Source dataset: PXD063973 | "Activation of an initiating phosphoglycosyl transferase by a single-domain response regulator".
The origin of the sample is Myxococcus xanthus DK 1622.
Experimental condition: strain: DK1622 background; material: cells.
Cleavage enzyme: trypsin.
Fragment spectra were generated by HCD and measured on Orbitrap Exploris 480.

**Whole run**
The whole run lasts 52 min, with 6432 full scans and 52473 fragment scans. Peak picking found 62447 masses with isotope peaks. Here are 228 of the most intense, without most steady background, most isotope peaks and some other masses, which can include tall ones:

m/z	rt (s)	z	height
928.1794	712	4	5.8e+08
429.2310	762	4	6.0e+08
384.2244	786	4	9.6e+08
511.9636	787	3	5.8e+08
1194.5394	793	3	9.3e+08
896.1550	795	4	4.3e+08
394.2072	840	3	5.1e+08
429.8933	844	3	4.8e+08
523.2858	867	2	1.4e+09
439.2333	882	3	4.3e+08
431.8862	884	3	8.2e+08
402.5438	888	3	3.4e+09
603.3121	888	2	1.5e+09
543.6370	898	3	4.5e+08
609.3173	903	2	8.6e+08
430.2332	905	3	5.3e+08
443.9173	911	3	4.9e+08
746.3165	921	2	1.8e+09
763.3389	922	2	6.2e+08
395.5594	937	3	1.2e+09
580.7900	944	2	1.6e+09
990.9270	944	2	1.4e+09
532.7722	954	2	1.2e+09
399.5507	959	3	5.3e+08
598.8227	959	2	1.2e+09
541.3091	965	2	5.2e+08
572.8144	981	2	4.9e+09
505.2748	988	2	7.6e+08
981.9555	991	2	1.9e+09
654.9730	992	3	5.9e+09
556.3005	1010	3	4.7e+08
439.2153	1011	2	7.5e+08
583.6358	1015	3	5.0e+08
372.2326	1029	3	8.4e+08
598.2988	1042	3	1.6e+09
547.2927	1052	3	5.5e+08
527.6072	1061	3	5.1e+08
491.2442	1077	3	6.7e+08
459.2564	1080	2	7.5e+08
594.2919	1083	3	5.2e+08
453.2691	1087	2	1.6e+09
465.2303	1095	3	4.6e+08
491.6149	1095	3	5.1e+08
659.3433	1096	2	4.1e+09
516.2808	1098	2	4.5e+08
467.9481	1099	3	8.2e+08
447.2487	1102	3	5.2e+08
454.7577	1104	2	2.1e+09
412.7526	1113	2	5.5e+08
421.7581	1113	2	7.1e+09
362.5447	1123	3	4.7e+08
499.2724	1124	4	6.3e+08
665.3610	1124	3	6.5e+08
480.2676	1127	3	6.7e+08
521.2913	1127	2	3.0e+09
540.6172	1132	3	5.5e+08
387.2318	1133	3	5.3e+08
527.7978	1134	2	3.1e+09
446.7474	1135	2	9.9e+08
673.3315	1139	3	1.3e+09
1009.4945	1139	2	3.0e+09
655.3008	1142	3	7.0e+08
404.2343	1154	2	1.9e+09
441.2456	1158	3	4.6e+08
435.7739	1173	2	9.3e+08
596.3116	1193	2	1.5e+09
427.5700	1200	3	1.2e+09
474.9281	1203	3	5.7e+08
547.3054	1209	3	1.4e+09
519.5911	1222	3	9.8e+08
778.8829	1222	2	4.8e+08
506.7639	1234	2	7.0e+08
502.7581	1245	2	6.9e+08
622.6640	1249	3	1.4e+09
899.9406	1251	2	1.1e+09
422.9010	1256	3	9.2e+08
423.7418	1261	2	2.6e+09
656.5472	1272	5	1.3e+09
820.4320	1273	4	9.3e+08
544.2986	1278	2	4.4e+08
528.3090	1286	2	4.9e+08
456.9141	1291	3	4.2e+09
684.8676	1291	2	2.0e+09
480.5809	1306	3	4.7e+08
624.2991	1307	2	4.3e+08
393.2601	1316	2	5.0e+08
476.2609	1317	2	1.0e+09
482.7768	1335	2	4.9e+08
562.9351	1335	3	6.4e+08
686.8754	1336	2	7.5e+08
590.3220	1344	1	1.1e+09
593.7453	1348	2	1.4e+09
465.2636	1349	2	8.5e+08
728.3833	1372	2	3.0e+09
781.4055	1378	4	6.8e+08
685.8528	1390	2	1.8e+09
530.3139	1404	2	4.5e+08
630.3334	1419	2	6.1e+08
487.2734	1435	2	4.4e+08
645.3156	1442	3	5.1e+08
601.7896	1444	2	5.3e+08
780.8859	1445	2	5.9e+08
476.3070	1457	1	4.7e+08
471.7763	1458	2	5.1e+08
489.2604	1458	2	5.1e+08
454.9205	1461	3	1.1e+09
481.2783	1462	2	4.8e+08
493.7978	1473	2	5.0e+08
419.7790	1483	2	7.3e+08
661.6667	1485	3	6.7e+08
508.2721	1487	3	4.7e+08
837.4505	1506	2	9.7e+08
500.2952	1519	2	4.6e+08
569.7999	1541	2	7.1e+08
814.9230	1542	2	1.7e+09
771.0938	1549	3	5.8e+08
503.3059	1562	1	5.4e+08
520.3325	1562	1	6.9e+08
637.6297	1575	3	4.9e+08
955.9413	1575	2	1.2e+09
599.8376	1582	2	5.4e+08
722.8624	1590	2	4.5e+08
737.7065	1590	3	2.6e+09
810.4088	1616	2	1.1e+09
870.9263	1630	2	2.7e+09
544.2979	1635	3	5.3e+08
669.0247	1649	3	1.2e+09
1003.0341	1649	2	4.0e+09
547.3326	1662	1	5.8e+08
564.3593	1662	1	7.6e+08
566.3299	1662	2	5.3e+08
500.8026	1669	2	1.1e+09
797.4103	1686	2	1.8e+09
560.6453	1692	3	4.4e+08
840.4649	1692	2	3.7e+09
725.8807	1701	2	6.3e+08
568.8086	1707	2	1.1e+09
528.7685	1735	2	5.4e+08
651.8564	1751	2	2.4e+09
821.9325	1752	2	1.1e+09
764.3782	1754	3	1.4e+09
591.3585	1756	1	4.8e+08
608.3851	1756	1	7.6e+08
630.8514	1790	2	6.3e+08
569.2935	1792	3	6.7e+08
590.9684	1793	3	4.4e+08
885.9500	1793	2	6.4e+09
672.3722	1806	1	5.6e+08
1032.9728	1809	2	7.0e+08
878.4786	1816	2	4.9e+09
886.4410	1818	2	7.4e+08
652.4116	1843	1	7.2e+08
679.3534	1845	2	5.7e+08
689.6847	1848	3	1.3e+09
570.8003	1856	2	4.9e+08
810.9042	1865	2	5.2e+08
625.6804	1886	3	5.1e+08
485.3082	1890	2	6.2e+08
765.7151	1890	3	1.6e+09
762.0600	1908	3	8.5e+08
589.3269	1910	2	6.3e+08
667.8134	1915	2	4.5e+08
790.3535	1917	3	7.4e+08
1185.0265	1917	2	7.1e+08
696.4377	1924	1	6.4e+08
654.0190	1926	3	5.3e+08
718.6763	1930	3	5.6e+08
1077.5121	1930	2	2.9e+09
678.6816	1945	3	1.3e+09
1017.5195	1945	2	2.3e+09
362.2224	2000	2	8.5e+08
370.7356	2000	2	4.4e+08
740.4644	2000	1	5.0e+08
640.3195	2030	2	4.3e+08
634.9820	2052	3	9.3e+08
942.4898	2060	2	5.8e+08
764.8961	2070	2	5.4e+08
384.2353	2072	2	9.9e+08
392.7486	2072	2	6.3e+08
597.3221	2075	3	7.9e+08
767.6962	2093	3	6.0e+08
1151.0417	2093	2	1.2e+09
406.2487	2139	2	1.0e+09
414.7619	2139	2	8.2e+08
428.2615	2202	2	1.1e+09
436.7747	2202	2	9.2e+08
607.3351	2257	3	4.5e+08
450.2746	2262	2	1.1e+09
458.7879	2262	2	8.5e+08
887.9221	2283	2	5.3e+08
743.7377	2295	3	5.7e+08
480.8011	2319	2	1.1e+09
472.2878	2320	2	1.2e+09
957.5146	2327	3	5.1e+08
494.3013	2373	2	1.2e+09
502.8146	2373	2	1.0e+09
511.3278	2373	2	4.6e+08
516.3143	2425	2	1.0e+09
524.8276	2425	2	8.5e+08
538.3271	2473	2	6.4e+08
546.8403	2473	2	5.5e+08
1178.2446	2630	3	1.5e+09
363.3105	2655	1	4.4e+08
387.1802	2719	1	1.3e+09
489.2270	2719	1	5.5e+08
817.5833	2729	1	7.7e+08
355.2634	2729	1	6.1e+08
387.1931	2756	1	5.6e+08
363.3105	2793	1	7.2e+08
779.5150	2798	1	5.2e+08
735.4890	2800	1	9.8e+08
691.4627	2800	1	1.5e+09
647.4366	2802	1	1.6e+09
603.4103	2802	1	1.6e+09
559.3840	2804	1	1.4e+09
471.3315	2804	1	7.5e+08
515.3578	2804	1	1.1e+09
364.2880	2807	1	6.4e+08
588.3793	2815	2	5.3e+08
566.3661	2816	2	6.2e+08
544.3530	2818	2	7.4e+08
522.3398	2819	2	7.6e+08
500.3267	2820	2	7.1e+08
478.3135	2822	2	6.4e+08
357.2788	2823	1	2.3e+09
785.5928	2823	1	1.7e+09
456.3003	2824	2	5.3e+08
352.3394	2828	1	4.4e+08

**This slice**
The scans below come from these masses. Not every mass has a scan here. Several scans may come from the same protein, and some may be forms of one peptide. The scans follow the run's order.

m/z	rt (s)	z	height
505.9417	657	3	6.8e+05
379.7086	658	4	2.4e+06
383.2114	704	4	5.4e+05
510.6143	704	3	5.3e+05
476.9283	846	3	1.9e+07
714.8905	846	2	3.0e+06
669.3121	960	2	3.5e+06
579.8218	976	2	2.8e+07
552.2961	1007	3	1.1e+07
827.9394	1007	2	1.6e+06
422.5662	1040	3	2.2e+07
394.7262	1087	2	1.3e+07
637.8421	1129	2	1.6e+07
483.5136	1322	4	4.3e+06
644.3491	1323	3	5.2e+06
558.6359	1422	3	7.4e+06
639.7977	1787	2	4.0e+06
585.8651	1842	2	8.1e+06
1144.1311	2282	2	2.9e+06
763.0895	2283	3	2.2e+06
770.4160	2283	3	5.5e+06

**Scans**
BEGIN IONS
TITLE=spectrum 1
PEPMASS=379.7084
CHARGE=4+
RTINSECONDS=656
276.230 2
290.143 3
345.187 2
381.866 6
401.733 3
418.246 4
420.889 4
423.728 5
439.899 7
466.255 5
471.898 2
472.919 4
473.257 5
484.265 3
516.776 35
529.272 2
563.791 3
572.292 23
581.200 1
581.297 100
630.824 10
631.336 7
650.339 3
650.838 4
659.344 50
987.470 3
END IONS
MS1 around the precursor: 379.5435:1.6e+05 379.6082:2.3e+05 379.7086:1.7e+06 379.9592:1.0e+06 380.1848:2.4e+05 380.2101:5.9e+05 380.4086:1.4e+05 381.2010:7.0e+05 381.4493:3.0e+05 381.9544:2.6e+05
Candidate peptides:
* VVGVETERVEKDR (0.99)
Source protein: Inner membrane protein YqiK (MXAN_3571, Q1D6G2)
Marked peaks: 290.143 is y2, 401.733 is y6 2+, 418.246 is y3, 420.889 is y10 3+, 439.899 is y11 3+, 466.255 is y7 2+, 472.919 is y12 3+, 473.257 is y12 3+ isotope, 516.776 is y8 2+, 529.272 is y4-H2O, 572.292 is y9-H2O 2+, 581.297 is y9 2+, 630.824 is y10 2+, 650.339 is y11-H2O 2+, 650.838 is y11-NH3 2+, 659.344 is y11 2+

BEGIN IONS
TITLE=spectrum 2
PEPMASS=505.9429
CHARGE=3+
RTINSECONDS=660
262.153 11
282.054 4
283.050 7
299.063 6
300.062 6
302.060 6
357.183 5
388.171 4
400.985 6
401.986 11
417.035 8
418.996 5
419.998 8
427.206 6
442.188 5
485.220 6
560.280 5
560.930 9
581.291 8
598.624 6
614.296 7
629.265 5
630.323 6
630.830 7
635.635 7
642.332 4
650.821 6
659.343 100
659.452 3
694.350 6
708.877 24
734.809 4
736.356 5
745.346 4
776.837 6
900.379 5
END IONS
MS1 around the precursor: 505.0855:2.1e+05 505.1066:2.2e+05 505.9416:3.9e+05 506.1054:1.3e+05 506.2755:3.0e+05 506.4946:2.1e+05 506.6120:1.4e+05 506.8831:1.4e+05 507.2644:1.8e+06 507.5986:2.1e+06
The same neutral mass as scan 1, in a different charge state and at about the same time. Recurring here: scan 1's y9 2+, y10 2+ and y11 2+.
Candidate peptides:
* VVGVETERVEKDR (0.90)
Source protein: Inner membrane protein YqiK (MXAN_3571, Q1D6G2)
Marked peaks: 581.291 is y9 2+, 630.830 is y10 2+, 650.821 is y11-NH3 2+, 659.343 is y11 2+, 708.877 is y12 2+

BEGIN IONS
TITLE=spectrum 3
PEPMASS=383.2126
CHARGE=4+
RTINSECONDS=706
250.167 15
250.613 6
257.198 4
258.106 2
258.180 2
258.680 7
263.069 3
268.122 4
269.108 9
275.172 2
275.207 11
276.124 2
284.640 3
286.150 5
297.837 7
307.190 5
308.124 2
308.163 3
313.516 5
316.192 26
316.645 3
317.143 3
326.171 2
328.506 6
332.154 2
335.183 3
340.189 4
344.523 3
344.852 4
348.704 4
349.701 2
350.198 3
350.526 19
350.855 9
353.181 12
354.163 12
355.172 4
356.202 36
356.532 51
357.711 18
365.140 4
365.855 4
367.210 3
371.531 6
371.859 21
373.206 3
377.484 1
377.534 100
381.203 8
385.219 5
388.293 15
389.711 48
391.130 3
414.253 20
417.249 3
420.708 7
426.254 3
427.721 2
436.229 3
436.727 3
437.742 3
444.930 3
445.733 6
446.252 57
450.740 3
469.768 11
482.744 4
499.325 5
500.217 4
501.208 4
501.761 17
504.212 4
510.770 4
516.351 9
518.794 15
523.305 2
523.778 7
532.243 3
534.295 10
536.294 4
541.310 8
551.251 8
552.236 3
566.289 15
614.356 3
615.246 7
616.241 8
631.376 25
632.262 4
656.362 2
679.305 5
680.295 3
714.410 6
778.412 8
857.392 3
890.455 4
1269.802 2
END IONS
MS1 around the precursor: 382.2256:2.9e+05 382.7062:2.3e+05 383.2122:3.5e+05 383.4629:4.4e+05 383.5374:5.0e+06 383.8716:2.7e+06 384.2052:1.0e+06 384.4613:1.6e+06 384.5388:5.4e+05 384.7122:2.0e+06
Candidate peptides:
* ERVVGVETERVEK (0.90)
Source protein: Inner membrane protein YqiK (MXAN_3571, Q1D6G2)
Marked peaks: 286.150 is b2, 367.210 is b3-H2O, 385.219 is b3, 436.727 is y7-H2O 2+, 445.733 is y7 2+, 523.305 is b5-H2O, 523.778 is y9 2+, 541.310 is b5, 890.455 is y7
Likely co-fragmented peptide: QELM[Oxidation]DQLKK [z=3] - 258.106 is b2, 275.207 is y2, 388.293 is y3, 516.351 is y4, 631.376 is y5, 778.412 is y6

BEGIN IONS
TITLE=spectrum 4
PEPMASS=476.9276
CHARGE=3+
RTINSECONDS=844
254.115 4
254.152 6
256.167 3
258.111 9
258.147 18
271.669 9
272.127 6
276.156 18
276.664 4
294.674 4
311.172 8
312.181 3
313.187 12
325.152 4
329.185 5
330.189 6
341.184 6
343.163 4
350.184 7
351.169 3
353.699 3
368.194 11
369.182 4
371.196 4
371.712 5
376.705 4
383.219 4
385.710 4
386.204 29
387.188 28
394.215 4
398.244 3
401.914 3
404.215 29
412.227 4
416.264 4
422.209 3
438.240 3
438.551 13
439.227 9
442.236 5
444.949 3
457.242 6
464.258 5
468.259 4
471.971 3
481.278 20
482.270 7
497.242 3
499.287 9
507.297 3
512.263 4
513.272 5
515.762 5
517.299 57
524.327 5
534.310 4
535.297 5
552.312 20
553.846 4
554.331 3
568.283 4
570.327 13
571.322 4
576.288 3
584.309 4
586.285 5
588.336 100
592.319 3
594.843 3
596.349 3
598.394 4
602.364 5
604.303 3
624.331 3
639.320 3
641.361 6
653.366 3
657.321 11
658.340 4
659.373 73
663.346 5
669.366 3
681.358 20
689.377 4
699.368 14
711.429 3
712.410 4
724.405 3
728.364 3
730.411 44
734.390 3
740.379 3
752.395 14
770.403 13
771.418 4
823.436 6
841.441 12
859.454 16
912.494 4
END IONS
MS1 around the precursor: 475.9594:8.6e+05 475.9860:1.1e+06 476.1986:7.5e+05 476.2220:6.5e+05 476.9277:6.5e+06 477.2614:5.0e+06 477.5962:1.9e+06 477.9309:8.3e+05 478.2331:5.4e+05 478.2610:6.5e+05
Candidate peptides:
* EKQLAEAAAIQEK (0.99)
Source protein: Inner membrane protein YqiK (MXAN_3571, Q1D6G2)
Marked peaks: 254.115 is internal-AEA-H2O, 256.167 is internal-AAI, 258.111 is internal-QE, 258.147 is b2, 272.127 is internal-AEA, 276.156 is y2, 276.664 is b5-H2O 2+, 294.674 is y5 2+, 313.187 is internal-QLA, 330.189 is y6 2+, 341.184 is b6-H2O 2+, 343.163 is internal-AEAA, 350.184 is b6 2+, 368.194 is b3-H2O, 369.182 is b3-NH3, 376.705 is b7-H2O 2+, 385.710 is b7 2+, 386.204 is b3, 387.188 is y3-NH3, 404.215 is y3, 481.278 is b4-H2O, 499.287 is b4, 517.299 is y4, 552.312 is b5-H2O, 570.327 is b5, 588.336 is y5, 641.361 is y6-H2O, 659.373 is y6, 681.358 is b6-H2O, 699.368 is b6, 730.411 is y7, 752.395 is b7-H2O, 770.403 is b7, 823.436 is b8-H2O, 841.441 is b8, 859.454 is y8

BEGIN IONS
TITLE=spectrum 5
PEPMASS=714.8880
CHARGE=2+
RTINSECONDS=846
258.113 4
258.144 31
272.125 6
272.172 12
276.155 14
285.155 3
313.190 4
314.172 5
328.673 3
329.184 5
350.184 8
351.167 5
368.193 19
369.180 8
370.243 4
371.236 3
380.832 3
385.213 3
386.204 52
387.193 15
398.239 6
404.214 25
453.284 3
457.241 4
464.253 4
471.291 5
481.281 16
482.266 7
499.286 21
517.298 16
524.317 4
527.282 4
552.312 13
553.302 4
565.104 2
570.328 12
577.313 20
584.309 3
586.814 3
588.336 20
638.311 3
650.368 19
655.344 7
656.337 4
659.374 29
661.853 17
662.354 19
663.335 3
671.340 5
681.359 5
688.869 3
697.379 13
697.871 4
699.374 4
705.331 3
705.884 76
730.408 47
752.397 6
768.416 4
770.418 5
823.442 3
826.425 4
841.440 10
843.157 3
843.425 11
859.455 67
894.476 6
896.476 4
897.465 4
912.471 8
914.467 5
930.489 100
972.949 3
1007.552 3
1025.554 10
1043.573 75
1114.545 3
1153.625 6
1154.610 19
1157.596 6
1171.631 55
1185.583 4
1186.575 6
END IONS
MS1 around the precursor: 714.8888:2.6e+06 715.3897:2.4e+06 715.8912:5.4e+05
The same neutral mass as scan 4, in a different charge state and at about the same time. The peaks in common include scan 4's b8, y2, y3, y4, y5, y6, y7 and y8.
Candidate peptides:
* EKQLAEAAAIQEK (0.99)
Source protein: Inner membrane protein YqiK (MXAN_3571, Q1D6G2)
Marked peaks: 258.144 is b2, 272.125 is internal-AEA, 276.155 is y2, 314.172 is internal-LAE, 350.184 is b6 2+, 368.193 is b3-H2O, 369.180 is b3-NH3, 370.243 is internal-KQL, 386.204 is b3, 404.214 is y3, 457.241 is y9-NH3 2+, 471.291 is a4, 481.281 is b4-H2O, 482.266 is b4-NH3, 499.286 is b4, 517.298 is y4, 552.312 is b5-H2O, 553.302 is b5-NH3, 570.328 is b5, 577.313 is b11 2+, 588.336 is y5, 650.368 is y12 2+, 659.374 is y6, 681.359 is b6-H2O, 699.374 is b6, 705.884 is p-H2O 2+, 730.408 is y7, 752.397 is b7-H2O, 841.440 is b8, 859.455 is y8, 894.476 is b9-H2O, 912.471 is b9, 930.489 is y9, 1007.552 is b10-H2O, 1025.554 is b10, 1043.573 is y10, 1153.625 is b11, 1154.610 is y11-NH3, 1171.631 is y11

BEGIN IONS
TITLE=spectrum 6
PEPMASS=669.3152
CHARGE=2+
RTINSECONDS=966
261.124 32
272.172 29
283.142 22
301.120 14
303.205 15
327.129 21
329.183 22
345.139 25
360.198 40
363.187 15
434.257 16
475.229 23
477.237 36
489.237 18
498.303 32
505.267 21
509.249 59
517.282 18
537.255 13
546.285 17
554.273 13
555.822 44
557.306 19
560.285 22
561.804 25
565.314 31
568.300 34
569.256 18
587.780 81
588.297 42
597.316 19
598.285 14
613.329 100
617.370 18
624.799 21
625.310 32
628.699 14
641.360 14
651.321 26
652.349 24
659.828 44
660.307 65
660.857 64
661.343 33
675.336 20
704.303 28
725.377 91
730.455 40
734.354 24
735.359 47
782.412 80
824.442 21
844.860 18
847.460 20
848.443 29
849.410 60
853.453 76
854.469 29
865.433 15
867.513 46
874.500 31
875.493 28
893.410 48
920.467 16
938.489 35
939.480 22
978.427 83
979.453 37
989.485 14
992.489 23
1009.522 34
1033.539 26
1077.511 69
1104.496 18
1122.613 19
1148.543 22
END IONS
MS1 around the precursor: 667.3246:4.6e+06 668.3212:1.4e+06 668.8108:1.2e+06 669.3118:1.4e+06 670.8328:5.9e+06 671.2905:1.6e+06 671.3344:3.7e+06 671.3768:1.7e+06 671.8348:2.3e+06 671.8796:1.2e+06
Candidate peptides:
* YPVEGSLDGGESK (0.99)
Source protein: Suppressor of fused-like domain-containing protein (MXAN_0315, Q1DFH8)
Marked peaks: 261.124 is b2, 360.198 is b3, 363.187 is y3, 477.237 is y5, 489.237 is b4, 587.780 is y12 2+, 660.307 is p-H2O 2+, 849.410 is y9, 978.427 is y10, 1077.511 is y11, 1104.496 is b11

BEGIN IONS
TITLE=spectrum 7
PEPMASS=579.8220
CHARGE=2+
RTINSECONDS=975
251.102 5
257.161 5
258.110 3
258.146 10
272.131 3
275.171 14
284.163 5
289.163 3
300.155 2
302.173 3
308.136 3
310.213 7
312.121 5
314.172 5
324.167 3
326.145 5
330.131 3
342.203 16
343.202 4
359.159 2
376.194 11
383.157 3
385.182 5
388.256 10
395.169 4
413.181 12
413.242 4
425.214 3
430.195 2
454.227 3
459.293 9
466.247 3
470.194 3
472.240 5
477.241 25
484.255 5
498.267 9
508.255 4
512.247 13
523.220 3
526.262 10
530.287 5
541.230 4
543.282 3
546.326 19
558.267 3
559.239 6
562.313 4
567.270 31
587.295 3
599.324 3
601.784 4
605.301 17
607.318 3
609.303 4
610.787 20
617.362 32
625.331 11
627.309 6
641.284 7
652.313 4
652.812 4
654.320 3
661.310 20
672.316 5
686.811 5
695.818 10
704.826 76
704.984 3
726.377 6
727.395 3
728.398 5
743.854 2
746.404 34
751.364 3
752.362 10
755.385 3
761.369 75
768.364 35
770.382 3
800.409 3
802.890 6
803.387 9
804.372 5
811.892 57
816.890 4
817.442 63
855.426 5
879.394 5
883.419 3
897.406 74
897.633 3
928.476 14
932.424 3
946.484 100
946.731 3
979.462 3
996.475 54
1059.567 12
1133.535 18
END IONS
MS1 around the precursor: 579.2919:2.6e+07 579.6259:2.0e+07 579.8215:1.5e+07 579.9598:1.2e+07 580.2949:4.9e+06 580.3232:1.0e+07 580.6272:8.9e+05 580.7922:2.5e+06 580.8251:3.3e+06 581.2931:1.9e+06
Candidate peptides:
* VLEAEASAIQK (0.99)
Source protein: Inner membrane protein YqiK (MXAN_3571, Q1D6G2)
Marked peaks: 257.161 is y2-H2O, 258.146 is y2-NH3, 275.171 is y2, 312.121 is internal-EAE-H2O, 314.172 is internal-LEA, 330.131 is internal-EAE, 342.203 is b3, 359.159 is internal-AEAS, 388.256 is y3, 413.242 is b4, 459.293 is y4, 530.287 is y10 2+, 546.326 is y5, 617.362 is y6, 728.398 is y7-H2O, 746.404 is y7, 800.409 is y8-NH3, 817.442 is y8, 928.476 is y9-H2O, 946.484 is y9, 1059.567 is y10

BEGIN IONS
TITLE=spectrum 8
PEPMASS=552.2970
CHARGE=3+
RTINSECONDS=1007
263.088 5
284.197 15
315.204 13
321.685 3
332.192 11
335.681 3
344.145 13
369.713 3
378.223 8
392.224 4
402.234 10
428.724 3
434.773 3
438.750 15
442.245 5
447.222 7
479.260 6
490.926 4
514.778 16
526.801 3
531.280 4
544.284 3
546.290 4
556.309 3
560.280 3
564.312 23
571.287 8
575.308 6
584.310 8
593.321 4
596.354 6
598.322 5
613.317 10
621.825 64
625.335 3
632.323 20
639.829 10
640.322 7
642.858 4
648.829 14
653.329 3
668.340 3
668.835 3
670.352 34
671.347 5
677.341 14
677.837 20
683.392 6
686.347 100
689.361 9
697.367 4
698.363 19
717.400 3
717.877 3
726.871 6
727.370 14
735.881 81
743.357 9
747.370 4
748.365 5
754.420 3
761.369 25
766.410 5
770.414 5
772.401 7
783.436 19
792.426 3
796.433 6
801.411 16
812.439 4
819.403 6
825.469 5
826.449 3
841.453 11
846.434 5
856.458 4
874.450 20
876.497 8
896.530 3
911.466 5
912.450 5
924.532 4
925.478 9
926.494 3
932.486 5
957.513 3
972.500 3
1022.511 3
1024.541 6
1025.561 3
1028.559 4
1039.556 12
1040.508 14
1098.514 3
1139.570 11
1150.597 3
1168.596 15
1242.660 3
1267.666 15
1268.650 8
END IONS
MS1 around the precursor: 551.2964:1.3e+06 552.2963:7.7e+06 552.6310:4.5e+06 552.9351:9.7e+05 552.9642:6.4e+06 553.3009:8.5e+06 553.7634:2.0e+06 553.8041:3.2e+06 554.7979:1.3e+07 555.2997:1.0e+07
Candidate peptides:
* ALVEDVARPGTVDKQG (0.99)
Source protein: Inner membrane protein YqiK (MXAN_3571, Q1D6G2)
Marked peaks: 284.197 is b3, 332.192 is y3, 344.145 is internal-VED, 447.222 is y4, 479.260 is y9 2+, 490.926 is y14 3+, 514.778 is y10 2+, 546.290 is y5, 564.312 is y11 2+, 598.322 is internal-PGTVDK, 613.317 is y12-NH3 2+, 621.825 is y12 2+, 677.341 is y13-H2O 2+, 677.837 is y13-NH3 2+, 686.347 is y13 2+, 717.877 is b14-NH3 2+, 726.871 is y14-H2O 2+, 727.370 is y14-NH3 2+, 735.881 is y14 2+, 792.426 is y15 2+, 801.411 is y8, 957.513 is y9, 1028.559 is y10

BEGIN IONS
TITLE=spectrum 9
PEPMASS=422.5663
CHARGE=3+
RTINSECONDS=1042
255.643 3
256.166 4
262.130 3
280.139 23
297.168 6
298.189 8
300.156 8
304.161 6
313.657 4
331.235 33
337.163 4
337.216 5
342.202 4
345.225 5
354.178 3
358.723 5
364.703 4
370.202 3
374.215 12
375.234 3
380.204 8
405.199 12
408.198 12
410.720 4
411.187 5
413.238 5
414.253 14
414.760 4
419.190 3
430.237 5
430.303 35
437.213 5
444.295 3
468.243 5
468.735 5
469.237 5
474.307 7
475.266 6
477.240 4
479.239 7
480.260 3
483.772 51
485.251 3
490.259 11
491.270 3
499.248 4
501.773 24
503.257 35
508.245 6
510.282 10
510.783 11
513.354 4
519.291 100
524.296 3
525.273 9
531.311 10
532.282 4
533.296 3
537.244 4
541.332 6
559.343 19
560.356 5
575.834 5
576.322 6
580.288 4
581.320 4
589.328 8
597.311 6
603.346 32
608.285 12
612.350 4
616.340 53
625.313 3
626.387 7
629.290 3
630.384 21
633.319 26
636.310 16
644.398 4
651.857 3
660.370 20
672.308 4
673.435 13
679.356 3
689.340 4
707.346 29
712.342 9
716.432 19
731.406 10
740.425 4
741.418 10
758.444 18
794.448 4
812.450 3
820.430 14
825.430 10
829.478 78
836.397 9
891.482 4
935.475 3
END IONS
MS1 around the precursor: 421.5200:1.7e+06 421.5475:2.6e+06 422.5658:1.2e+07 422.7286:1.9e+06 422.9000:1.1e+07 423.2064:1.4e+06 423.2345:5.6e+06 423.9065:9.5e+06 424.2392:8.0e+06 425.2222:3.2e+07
Candidate peptides:
* DIAHAQAEVLAK (0.99)
Source protein: Inner membrane protein YqiK (MXAN_3571, Q1D6G2)
Marked peaks: 280.139 is internal-AHA, 300.156 is b3, 331.235 is y3, 337.163 is internal-HAQ, 342.202 is internal-EVL, 354.178 is b7 2+, 408.198 is internal-AHAQ, 413.238 is internal-AEVL, 430.303 is y4, 437.213 is b4, 475.266 is y9-NH3 2+, 480.260 is a5, 483.772 is y9 2+, 508.245 is b5, 510.282 is y10-H2O 2+, 510.783 is y10-NH3 2+, 519.291 is y10 2+, 541.332 is y5-H2O, 559.343 is y5, 575.834 is y11 2+, 630.384 is y6, 636.310 is b6, 679.356 is a7, 689.340 is b7-H2O, 707.346 is b7, 740.425 is y7-H2O, 741.418 is y7-NH3, 758.444 is y7, 812.450 is y8-NH3, 829.478 is y8, 836.397 is b8

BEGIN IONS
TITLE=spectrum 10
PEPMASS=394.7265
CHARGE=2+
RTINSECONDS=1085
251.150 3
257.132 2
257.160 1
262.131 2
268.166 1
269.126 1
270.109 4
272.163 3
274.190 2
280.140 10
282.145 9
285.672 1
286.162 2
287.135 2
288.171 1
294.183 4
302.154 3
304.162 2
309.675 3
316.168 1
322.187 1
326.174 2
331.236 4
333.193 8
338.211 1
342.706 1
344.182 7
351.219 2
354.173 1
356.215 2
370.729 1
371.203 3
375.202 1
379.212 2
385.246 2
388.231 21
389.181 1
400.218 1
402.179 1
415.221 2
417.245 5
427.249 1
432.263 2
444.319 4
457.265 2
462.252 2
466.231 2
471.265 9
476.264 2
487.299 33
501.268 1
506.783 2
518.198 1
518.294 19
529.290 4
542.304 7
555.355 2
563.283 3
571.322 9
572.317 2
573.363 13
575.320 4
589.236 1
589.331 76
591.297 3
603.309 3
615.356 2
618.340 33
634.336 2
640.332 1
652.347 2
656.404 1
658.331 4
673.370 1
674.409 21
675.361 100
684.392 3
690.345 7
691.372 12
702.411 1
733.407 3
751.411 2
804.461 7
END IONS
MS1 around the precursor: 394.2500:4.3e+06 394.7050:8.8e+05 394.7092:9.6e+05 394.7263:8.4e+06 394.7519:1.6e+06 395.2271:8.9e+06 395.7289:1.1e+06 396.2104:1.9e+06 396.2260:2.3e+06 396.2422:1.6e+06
Candidate peptides:
* LGMVNVR (0.98)
Source protein: Inner membrane protein YqiK (MXAN_3571, Q1D6G2)
Marked peaks: 257.160 is y2-NH3, 274.190 is y2, 302.154 is b3, 309.675 is y5 2+, 371.203 is y3-NH3, 388.231 is y3, 402.179 is internal-GMVN, 487.299 is y4, 618.340 is y5, 658.331 is y6-NH3, 675.361 is y6

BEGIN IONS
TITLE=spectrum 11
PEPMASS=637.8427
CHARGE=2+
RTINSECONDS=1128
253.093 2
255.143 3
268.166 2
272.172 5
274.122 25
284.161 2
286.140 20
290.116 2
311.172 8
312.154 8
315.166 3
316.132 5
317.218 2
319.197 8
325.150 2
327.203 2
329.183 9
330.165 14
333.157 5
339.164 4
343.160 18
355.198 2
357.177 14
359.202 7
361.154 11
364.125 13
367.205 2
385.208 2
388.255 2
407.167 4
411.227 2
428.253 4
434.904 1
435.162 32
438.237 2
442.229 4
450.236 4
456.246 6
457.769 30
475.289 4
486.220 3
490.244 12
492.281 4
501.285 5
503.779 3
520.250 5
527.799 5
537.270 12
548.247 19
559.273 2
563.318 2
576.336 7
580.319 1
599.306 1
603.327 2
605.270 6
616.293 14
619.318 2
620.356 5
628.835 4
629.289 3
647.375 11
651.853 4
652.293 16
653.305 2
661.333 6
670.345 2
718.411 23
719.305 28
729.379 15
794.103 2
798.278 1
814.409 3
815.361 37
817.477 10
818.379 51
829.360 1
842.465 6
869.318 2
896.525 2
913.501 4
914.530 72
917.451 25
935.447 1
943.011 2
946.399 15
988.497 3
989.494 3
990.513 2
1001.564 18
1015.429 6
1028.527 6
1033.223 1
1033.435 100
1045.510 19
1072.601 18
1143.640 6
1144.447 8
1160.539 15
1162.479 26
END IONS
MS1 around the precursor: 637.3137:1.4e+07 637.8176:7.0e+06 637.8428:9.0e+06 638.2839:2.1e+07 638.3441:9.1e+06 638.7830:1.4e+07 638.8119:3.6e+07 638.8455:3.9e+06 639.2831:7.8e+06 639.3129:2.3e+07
Candidate peptides:
* MAASPVAATSAGLK (0.99)
Source protein: Inner membrane protein YqiK (MXAN_3571, Q1D6G2)
Marked peaks: 268.166 is internal-PVA, 274.122 is b3, 284.161 is internal-SPV, 317.218 is y3, 329.183 is internal-SAGL, 333.157 is a4, 355.198 is internal-ASPV, 361.154 is b4, 388.255 is y4, 457.769 is y10 2+, 475.289 is y5, 492.281 is y11-H2O 2+, 501.285 is y11 2+, 527.799 is y12-H2O 2+, 563.318 is y13-H2O 2+, 576.336 is y6, 628.835 is p-H2O 2+, 647.375 is y7, 718.411 is y8, 817.477 is y9, 896.525 is y10-H2O, 914.530 is y10, 1001.564 is y11, 1072.601 is y12, 1143.640 is y13
Likely co-fragmented peptide: IESMYDSMTAK [z=2] - 319.197 is y3, 330.165 is b3, 450.236 is y4, 537.270 is y5, 652.293 is y6, 815.361 is y7, 946.399 is y8, 1033.435 is y9, 1162.479 is y10

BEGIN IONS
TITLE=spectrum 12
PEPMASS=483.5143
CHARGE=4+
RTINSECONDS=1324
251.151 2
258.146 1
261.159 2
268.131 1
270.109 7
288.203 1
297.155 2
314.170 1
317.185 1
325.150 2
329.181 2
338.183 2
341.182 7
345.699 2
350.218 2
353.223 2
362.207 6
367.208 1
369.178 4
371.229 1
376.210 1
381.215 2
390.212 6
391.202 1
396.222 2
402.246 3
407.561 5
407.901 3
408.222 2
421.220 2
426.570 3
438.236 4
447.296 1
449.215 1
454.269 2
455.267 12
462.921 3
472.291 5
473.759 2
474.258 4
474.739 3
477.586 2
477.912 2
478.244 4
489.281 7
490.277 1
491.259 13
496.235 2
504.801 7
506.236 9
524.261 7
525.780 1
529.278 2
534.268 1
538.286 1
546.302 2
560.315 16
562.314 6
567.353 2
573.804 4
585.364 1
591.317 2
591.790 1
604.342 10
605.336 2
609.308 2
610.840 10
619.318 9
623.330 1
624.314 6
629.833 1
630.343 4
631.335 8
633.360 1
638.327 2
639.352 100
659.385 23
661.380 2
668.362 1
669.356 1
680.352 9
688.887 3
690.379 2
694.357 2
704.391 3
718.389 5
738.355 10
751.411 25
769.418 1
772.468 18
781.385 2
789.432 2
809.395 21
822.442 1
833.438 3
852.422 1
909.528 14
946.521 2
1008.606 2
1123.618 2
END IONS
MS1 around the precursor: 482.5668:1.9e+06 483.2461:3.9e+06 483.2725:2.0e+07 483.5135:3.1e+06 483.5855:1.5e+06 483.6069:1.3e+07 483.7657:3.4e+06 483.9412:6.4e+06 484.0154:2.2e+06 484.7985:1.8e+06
Candidate peptides:
* EKLTLAEAELEAADKTAK (0.90)
Source protein: Inner membrane protein YqiK (MXAN_3571, Q1D6G2)
Marked peaks: 258.146 is b2, 317.185 is y6 2+, 353.223 is b3-H2O, 371.229 is b3, 408.222 is y8-H2O 2+, 447.296 is y4, 454.269 is b4-H2O, 473.759 is y9 2+, 529.278 is y10-H2O 2+, 538.286 is y10 2+, 562.314 is y5, 567.353 is b5-H2O, 573.804 is y11 2+, 585.364 is b5, 633.360 is y6, 638.327 is y12 2+, 704.391 is y7, 833.438 is y8, 946.521 is y9

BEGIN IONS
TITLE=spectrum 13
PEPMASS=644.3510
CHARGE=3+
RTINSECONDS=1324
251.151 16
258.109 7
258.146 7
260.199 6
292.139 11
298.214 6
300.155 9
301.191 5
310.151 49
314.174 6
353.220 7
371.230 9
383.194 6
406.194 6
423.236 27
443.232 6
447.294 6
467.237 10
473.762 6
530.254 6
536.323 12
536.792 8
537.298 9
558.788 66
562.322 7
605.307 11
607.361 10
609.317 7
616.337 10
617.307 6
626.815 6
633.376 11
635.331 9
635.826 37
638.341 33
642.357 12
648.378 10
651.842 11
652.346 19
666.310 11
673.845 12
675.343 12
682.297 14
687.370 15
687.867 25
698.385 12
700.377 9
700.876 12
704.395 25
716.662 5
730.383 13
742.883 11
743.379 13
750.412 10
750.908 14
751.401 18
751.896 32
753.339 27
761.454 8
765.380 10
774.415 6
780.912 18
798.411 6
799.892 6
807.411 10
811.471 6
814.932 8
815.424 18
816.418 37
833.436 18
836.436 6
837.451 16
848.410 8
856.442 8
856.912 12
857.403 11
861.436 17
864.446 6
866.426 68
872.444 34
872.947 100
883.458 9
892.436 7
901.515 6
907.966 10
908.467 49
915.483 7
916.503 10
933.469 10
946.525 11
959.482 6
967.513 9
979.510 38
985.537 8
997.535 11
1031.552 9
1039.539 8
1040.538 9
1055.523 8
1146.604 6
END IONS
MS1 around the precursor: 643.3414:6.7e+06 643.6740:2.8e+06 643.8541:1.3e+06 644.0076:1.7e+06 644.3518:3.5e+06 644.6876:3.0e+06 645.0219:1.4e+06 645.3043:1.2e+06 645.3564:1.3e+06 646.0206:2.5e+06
Same neutral mass as scan 12, in a different charge state and at about the same time. Recurring here: that scan's b2, b3, y4, y5, y7, y8, y9 and y9 2+.
Candidate peptides:
* EKLTLAEAELEAADKTAK (0.99)
Source protein: Inner membrane protein YqiK (MXAN_3571, Q1D6G2)
Marked peaks: 258.109 is internal-AAD, 258.146 is b2, 301.191 is y3-H2O, 314.174 is internal-LAE, 353.220 is b3-H2O, 371.230 is b3, 447.294 is y4, 473.762 is y9 2+, 562.322 is y5, 616.337 is y6-NH3, 638.341 is p-H2O 3+, 673.845 is y13 2+, 687.370 is y7-NH3, 704.395 is y7, 730.383 is y14 2+, 742.883 is b14 2+, 743.379 is b14 2+ isotope, 780.912 is y15 2+, 798.411 is b15-NH3 2+, 815.424 is y8-H2O, 816.418 is y8-NH3, 833.436 is y8, 837.451 is y16 2+, 946.525 is y9, 967.513 is b9-H2O, 1146.604 is y11

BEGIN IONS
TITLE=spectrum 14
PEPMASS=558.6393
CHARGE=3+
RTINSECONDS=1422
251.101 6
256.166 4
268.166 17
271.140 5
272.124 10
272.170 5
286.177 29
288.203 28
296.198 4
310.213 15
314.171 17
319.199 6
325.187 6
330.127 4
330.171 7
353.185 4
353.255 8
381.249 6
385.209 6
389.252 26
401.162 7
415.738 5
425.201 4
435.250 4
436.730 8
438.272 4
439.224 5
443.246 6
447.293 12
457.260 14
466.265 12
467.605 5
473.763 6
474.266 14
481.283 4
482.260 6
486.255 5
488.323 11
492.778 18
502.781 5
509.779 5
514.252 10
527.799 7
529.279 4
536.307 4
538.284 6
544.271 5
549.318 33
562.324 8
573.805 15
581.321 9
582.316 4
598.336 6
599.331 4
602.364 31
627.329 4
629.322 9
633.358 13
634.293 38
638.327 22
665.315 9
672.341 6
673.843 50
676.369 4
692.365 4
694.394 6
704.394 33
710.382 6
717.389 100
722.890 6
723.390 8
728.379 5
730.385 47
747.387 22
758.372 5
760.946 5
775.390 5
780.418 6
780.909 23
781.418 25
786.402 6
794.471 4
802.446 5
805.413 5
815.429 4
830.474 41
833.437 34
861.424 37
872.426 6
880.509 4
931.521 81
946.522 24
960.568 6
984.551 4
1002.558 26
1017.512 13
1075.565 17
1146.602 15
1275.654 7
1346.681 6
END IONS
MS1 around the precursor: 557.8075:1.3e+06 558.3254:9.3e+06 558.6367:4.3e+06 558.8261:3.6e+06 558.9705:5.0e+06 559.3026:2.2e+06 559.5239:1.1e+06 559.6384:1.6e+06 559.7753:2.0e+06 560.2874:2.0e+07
Relative to scan 12, this peptide measures about 257.13 Da lighter. The peaks in common include scan 12's y6, y7, y8, y9, y9 2+, y10 2+, y11 2+ and y12 2+.
Candidate peptides:
* LTLAEAELEAADKTAK (0.99)
Source protein: Inner membrane protein YqiK (MXAN_3571, Q1D6G2)
Marked peaks: 272.124 is internal-AEA, 310.213 is b3-H2O, 314.171 is internal-LAE, 319.199 is y3, 330.127 is internal-EAE, 381.249 is b4-H2O, 385.209 is internal-LAEA, 447.293 is y4, 473.763 is y9 2+, 529.279 is y10-H2O 2+, 538.284 is y10 2+, 562.324 is y5, 573.805 is y11 2+, 629.322 is y12-H2O 2+, 633.358 is y6, 638.327 is y12 2+, 673.843 is y13 2+, 704.394 is y7, 728.379 is b7, 730.385 is y14 2+, 780.909 is y15 2+, 815.429 is y8-H2O, 833.437 is y8, 946.522 is y9, 1075.565 is y10, 1146.602 is y11, 1275.654 is y12, 1346.681 is y13
Likely co-fragmented peptide: LATLDNVTLR [z=2] - 286.177 is b3, 288.203 is y2, 389.252 is y3, 488.323 is y4, 602.364 is y5, 717.389 is y6, 830.474 is y7, 931.521 is y8, 1002.558 is y9

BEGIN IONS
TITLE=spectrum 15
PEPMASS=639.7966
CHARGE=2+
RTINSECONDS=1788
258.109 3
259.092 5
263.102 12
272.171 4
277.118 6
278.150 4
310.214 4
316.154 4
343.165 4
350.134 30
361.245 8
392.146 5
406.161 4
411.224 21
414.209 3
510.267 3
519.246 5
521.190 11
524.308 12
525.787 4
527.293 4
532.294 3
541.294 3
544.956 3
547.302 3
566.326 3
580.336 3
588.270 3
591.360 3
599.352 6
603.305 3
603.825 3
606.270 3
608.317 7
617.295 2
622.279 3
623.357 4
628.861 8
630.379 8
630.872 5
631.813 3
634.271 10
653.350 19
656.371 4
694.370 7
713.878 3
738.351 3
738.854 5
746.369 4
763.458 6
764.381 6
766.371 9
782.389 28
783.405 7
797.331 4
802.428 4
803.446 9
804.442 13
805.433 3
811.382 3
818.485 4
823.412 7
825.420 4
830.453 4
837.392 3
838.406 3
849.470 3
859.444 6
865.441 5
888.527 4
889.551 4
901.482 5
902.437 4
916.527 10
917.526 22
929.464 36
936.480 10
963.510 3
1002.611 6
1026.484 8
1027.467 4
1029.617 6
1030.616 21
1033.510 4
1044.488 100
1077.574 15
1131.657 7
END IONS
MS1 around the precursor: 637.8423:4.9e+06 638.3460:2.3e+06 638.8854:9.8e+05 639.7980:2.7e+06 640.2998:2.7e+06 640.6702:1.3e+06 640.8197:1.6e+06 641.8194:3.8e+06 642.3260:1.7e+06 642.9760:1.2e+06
Candidate peptides:
* SFDFEELYTK (0.99)
Source protein: Inner membrane protein YqiK (MXAN_3571, Q1D6G2)
Marked peaks: 350.134 is b3, 392.146 is internal-DFE, 406.161 is internal-FEE, 411.224 is y3, 519.246 is internal-FEEL, 521.190 is internal-DFEE, 524.308 is y4, 653.350 is y5, 764.381 is y6-H2O, 782.389 is y6, 929.464 is y7, 1026.484 is y8-H2O, 1027.467 is y8-NH3, 1044.488 is y8
Likely co-fragmented peptide: RLTLDGFILTK [z=2] - 361.245 is y3, 599.352 is b5, 656.371 is b6, 803.446 is b7, 916.527 is b8

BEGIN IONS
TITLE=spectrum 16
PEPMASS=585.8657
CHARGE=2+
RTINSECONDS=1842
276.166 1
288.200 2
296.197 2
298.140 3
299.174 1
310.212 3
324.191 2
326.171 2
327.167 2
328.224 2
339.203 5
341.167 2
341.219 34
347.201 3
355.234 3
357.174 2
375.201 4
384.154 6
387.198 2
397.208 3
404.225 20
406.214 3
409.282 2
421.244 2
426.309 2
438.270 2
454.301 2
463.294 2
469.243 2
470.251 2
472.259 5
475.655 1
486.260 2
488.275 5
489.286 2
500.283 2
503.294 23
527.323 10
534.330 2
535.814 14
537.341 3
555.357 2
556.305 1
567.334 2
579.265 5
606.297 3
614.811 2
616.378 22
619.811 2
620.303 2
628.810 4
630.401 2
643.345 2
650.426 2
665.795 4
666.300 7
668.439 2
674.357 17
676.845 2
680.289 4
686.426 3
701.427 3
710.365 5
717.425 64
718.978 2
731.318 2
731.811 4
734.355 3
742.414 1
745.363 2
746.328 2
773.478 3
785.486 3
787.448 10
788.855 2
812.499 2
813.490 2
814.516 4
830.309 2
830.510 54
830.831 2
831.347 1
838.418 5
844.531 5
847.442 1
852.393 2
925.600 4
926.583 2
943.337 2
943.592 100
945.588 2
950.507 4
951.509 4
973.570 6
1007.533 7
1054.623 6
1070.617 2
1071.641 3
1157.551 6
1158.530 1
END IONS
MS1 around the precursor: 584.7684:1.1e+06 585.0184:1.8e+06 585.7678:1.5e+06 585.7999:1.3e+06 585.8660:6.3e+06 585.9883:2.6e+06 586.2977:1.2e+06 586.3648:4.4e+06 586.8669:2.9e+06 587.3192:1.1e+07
Candidate peptides:
* VQLLTLVGATR (0.99)
Source protein: Suppressor of fused-like domain-containing protein (MXAN_0315, Q1DFH8)
Marked peaks: 276.166 is y2, 310.212 is internal-LLT-H2O, 324.191 is b3-NH3, 328.224 is internal-LLT, 341.219 is b3, 347.201 is y3, 355.234 is internal-QLL, 387.198 is y4-NH3, 404.225 is y4, 426.309 is a4, 454.301 is b4, 463.294 is y9-H2O 2+, 503.294 is y5, 527.323 is y10-H2O 2+, 537.341 is b5-H2O, 616.378 is y6, 650.426 is b6-H2O, 668.439 is b6, 717.425 is y7, 812.499 is y8-H2O, 813.490 is y8-NH3, 830.510 is y8, 943.592 is y9, 1054.623 is y10-NH3
Likely co-fragmented peptide: VPEAVSVLLSR [z=2] - 326.171 is b3, 397.208 is b4, 973.570 is y9, 1070.617 is y10

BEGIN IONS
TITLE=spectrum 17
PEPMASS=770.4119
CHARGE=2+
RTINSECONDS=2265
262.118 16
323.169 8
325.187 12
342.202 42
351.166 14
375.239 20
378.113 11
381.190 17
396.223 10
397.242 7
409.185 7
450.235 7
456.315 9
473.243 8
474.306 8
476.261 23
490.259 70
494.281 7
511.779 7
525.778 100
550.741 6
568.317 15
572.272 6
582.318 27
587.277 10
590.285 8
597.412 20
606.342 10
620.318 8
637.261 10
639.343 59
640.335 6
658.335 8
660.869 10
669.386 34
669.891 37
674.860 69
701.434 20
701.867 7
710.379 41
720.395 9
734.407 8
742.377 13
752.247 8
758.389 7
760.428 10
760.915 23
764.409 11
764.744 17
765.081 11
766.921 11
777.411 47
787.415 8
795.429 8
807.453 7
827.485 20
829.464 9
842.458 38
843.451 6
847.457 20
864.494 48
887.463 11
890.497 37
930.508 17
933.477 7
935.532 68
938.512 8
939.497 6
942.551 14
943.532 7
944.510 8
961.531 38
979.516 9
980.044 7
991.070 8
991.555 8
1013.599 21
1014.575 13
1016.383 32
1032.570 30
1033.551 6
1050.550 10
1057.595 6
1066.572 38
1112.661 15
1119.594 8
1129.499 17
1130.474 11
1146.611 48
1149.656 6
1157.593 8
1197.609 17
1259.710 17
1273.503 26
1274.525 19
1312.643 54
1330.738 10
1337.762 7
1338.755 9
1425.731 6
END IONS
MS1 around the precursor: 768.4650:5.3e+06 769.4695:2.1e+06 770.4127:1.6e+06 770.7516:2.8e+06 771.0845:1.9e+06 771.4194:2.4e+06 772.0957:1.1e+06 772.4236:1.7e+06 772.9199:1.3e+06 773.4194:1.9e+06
Candidate peptides:
* LLDMMAYNLVSLR with an M+1 precursor (0.99)
Source protein: Suppressor of fused-like domain-containing protein (MXAN_0315, Q1DFH8)
Marked peaks: 342.202 is b3, 375.239 is y3, 378.113 is internal-DMM, 473.243 is b4, 474.306 is y4, 701.434 is y6, 760.915 is p-H2O 2+, 847.457 is y7-NH3, 864.494 is y7, 935.532 is y8, 1066.572 is y9, 1197.609 is y10, 1312.643 is y11, 1425.731 is y12

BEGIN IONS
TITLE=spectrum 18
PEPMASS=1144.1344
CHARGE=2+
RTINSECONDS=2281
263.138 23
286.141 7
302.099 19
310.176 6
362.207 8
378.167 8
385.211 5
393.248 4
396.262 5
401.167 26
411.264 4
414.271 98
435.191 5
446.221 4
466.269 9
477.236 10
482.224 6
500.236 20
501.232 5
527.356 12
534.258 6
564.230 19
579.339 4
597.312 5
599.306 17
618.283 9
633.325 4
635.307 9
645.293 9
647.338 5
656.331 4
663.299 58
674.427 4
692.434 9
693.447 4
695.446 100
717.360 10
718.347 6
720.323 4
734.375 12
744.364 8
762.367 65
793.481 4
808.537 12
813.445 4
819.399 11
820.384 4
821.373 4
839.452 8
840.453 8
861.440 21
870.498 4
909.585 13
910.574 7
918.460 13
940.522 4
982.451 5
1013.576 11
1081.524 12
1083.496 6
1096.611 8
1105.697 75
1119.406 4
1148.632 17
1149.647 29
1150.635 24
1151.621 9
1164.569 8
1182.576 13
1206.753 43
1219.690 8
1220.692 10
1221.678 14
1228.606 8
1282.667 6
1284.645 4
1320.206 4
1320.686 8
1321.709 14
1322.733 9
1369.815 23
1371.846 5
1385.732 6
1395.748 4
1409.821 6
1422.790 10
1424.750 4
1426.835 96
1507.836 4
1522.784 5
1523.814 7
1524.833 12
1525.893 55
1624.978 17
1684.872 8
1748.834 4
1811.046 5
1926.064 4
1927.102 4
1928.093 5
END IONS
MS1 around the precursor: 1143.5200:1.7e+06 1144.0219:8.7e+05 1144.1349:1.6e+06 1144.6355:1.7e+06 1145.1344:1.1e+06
Candidate peptides:
* VYVDGEVVGYTPVTLPALPIGK (0.99)
Source protein: PEGA domain-containing protein (MXAN_2481, Q1D9H2)
Marked peaks: 263.138 is b2, 286.141 is internal-GEV, 302.099 is internal-DGE, 362.207 is b3, 378.167 is internal-YVD, 385.211 is internal-GEVV, 396.262 is y4-H2O, 401.167 is internal-VDGE, 411.264 is internal-PVTL, 414.271 is y4, 435.191 is internal-YVDG, 477.236 is b4, 527.356 is y5, 534.258 is b5, 635.307 is a6, 645.293 is b6-H2O, 663.299 is b6, 695.446 is y7, 734.375 is a7, 744.364 is b7-H2O, 762.367 is b7, 808.537 is y8, 861.440 is b8, 909.585 is y9, 918.460 is b9, 1081.524 is b10, 1105.697 is y11, 1164.569 is b11-H2O, 1182.576 is b11, 1206.753 is y12, 1369.815 is y13, 1409.821 is y14-NH3, 1426.835 is y14, 1525.893 is y15, 1624.978 is y16, 1811.046 is y18, 1926.064 is y19

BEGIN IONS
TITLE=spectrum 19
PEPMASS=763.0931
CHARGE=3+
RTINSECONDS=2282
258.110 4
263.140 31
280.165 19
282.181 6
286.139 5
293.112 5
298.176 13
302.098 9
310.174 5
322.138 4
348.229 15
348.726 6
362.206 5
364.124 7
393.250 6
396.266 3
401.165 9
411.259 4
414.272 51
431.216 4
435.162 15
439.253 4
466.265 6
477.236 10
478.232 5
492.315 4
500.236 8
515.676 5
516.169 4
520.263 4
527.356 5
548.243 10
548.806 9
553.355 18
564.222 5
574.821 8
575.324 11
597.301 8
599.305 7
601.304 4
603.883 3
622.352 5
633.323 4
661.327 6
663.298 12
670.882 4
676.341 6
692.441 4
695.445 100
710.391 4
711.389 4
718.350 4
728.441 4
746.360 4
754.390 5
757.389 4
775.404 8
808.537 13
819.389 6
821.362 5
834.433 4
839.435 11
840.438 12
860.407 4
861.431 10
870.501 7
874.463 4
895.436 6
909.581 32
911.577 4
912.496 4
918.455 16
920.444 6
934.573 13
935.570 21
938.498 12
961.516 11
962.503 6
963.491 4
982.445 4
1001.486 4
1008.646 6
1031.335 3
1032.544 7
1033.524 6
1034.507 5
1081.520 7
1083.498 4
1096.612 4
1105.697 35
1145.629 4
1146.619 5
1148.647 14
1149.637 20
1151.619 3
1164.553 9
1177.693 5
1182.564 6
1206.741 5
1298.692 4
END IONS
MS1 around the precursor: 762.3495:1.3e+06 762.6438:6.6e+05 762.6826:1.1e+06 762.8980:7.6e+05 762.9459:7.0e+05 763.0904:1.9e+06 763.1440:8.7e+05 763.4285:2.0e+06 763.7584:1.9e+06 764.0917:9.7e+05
Same neutral mass as scan 18, at another charge and at about the same time. The peaks in common include scan 18's b11, y4, y5, y7, y8, y9, y11 and y12.
Candidate peptides:
* VYVDGEVVGYTPVTLPALPIGK (0.99)
Source protein: PEGA domain-containing protein (MXAN_2481, Q1D9H2)
Marked peaks: 263.140 is b2, 280.165 is internal-TPV-H2O, 282.181 is internal-LPA, 286.139 is internal-GEV, 298.176 is internal-TPV, 302.098 is internal-DGE, 322.138 is internal-GYT, 348.229 is y7 2+, 362.206 is b3, 401.165 is internal-VDGE, 411.259 is internal-PVTL, 414.272 is y4, 477.236 is b4, 492.315 is internal-PALPI, 527.356 is y5, 553.355 is y11 2+, 603.883 is y12 2+, 663.298 is b6, 695.445 is y7, 808.537 is y8, 861.431 is b8, 909.581 is y9, 918.455 is b9, 1008.646 is y10, 1081.520 is b10, 1105.697 is y11, 1164.553 is b11-H2O, 1182.564 is b11, 1206.741 is y12
Likely co-fragmented peptide: DANGDEC[Carbamidomethyl]TTTAPLVELMGVYK [z=3] - 310.174 is y2, 466.265 is y4, 710.391 is y6, 839.435 is y7, 938.498 is y8, 1148.647 is y10

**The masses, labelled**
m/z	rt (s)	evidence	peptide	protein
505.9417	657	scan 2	VVGVETERVEKDR	Inner membrane protein YqiK (Q1D6G2)
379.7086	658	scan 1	VVGVETERVEKDR	Inner membrane protein YqiK (Q1D6G2)
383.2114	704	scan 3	ERVVGVETERVEK	Inner membrane protein YqiK (Q1D6G2)
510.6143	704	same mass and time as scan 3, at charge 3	ERVVGVETERVEK	Inner membrane protein YqiK (Q1D6G2)
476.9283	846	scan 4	EKQLAEAAAIQEK	Inner membrane protein YqiK (Q1D6G2)
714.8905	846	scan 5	EKQLAEAAAIQEK	Inner membrane protein YqiK (Q1D6G2)
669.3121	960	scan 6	YPVEGSLDGGESK	Suppressor of fused-like domain-containing protein (Q1DFH8)
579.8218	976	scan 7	VLEAEASAIQK	Inner membrane protein YqiK (Q1D6G2)
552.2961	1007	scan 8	ALVEDVARPGTVDKQG	Inner membrane protein YqiK (Q1D6G2)
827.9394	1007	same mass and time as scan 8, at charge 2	ALVEDVARPGTVDKQG	Inner membrane protein YqiK (Q1D6G2)
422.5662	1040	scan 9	DIAHAQAEVLAK	Inner membrane protein YqiK (Q1D6G2)
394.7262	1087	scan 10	LGMVNVR	Inner membrane protein YqiK (Q1D6G2)
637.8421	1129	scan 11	MAASPVAATSAGLK	Inner membrane protein YqiK (Q1D6G2)
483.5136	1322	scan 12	EKLTLAEAELEAADKTAK	Inner membrane protein YqiK (Q1D6G2)
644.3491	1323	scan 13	EKLTLAEAELEAADKTAK	Inner membrane protein YqiK (Q1D6G2)
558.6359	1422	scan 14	LTLAEAELEAADKTAK	Inner membrane protein YqiK (Q1D6G2)
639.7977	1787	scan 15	SFDFEELYTK	Inner membrane protein YqiK (Q1D6G2)
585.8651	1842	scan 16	VQLLTLVGATR	Suppressor of fused-like domain-containing protein (Q1DFH8)
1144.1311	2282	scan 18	VYVDGEVVGYTPVTLPALPIGK	PEGA domain-containing protein (Q1D9H2)
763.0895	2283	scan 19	VYVDGEVVGYTPVTLPALPIGK	PEGA domain-containing protein (Q1D9H2)
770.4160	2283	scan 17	LLDMMAYNLVSLR with an M+1 precursor	Suppressor of fused-like domain-containing protein (Q1DFH8)

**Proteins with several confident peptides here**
- Scans 1, 2, 3, 4, 5, 7, 8, 9, 10, 11, 12, 13, 14 and 15: 11 peptides of Inner membrane protein YqiK (MXAN_3571, Q1D6G2). These scans cover residues 145-154, 308-322, 420-437, 471-477, 518-528, 539-551, 599-610 and 693-722 of its 722 residues.
- Scans 6, 16 and 17: 3 peptides of Suppressor of fused-like domain-containing protein (MXAN_0315, Q1DFH8). These scans cover residues 127-139, 147-159 and 182-192 of its 228 residues.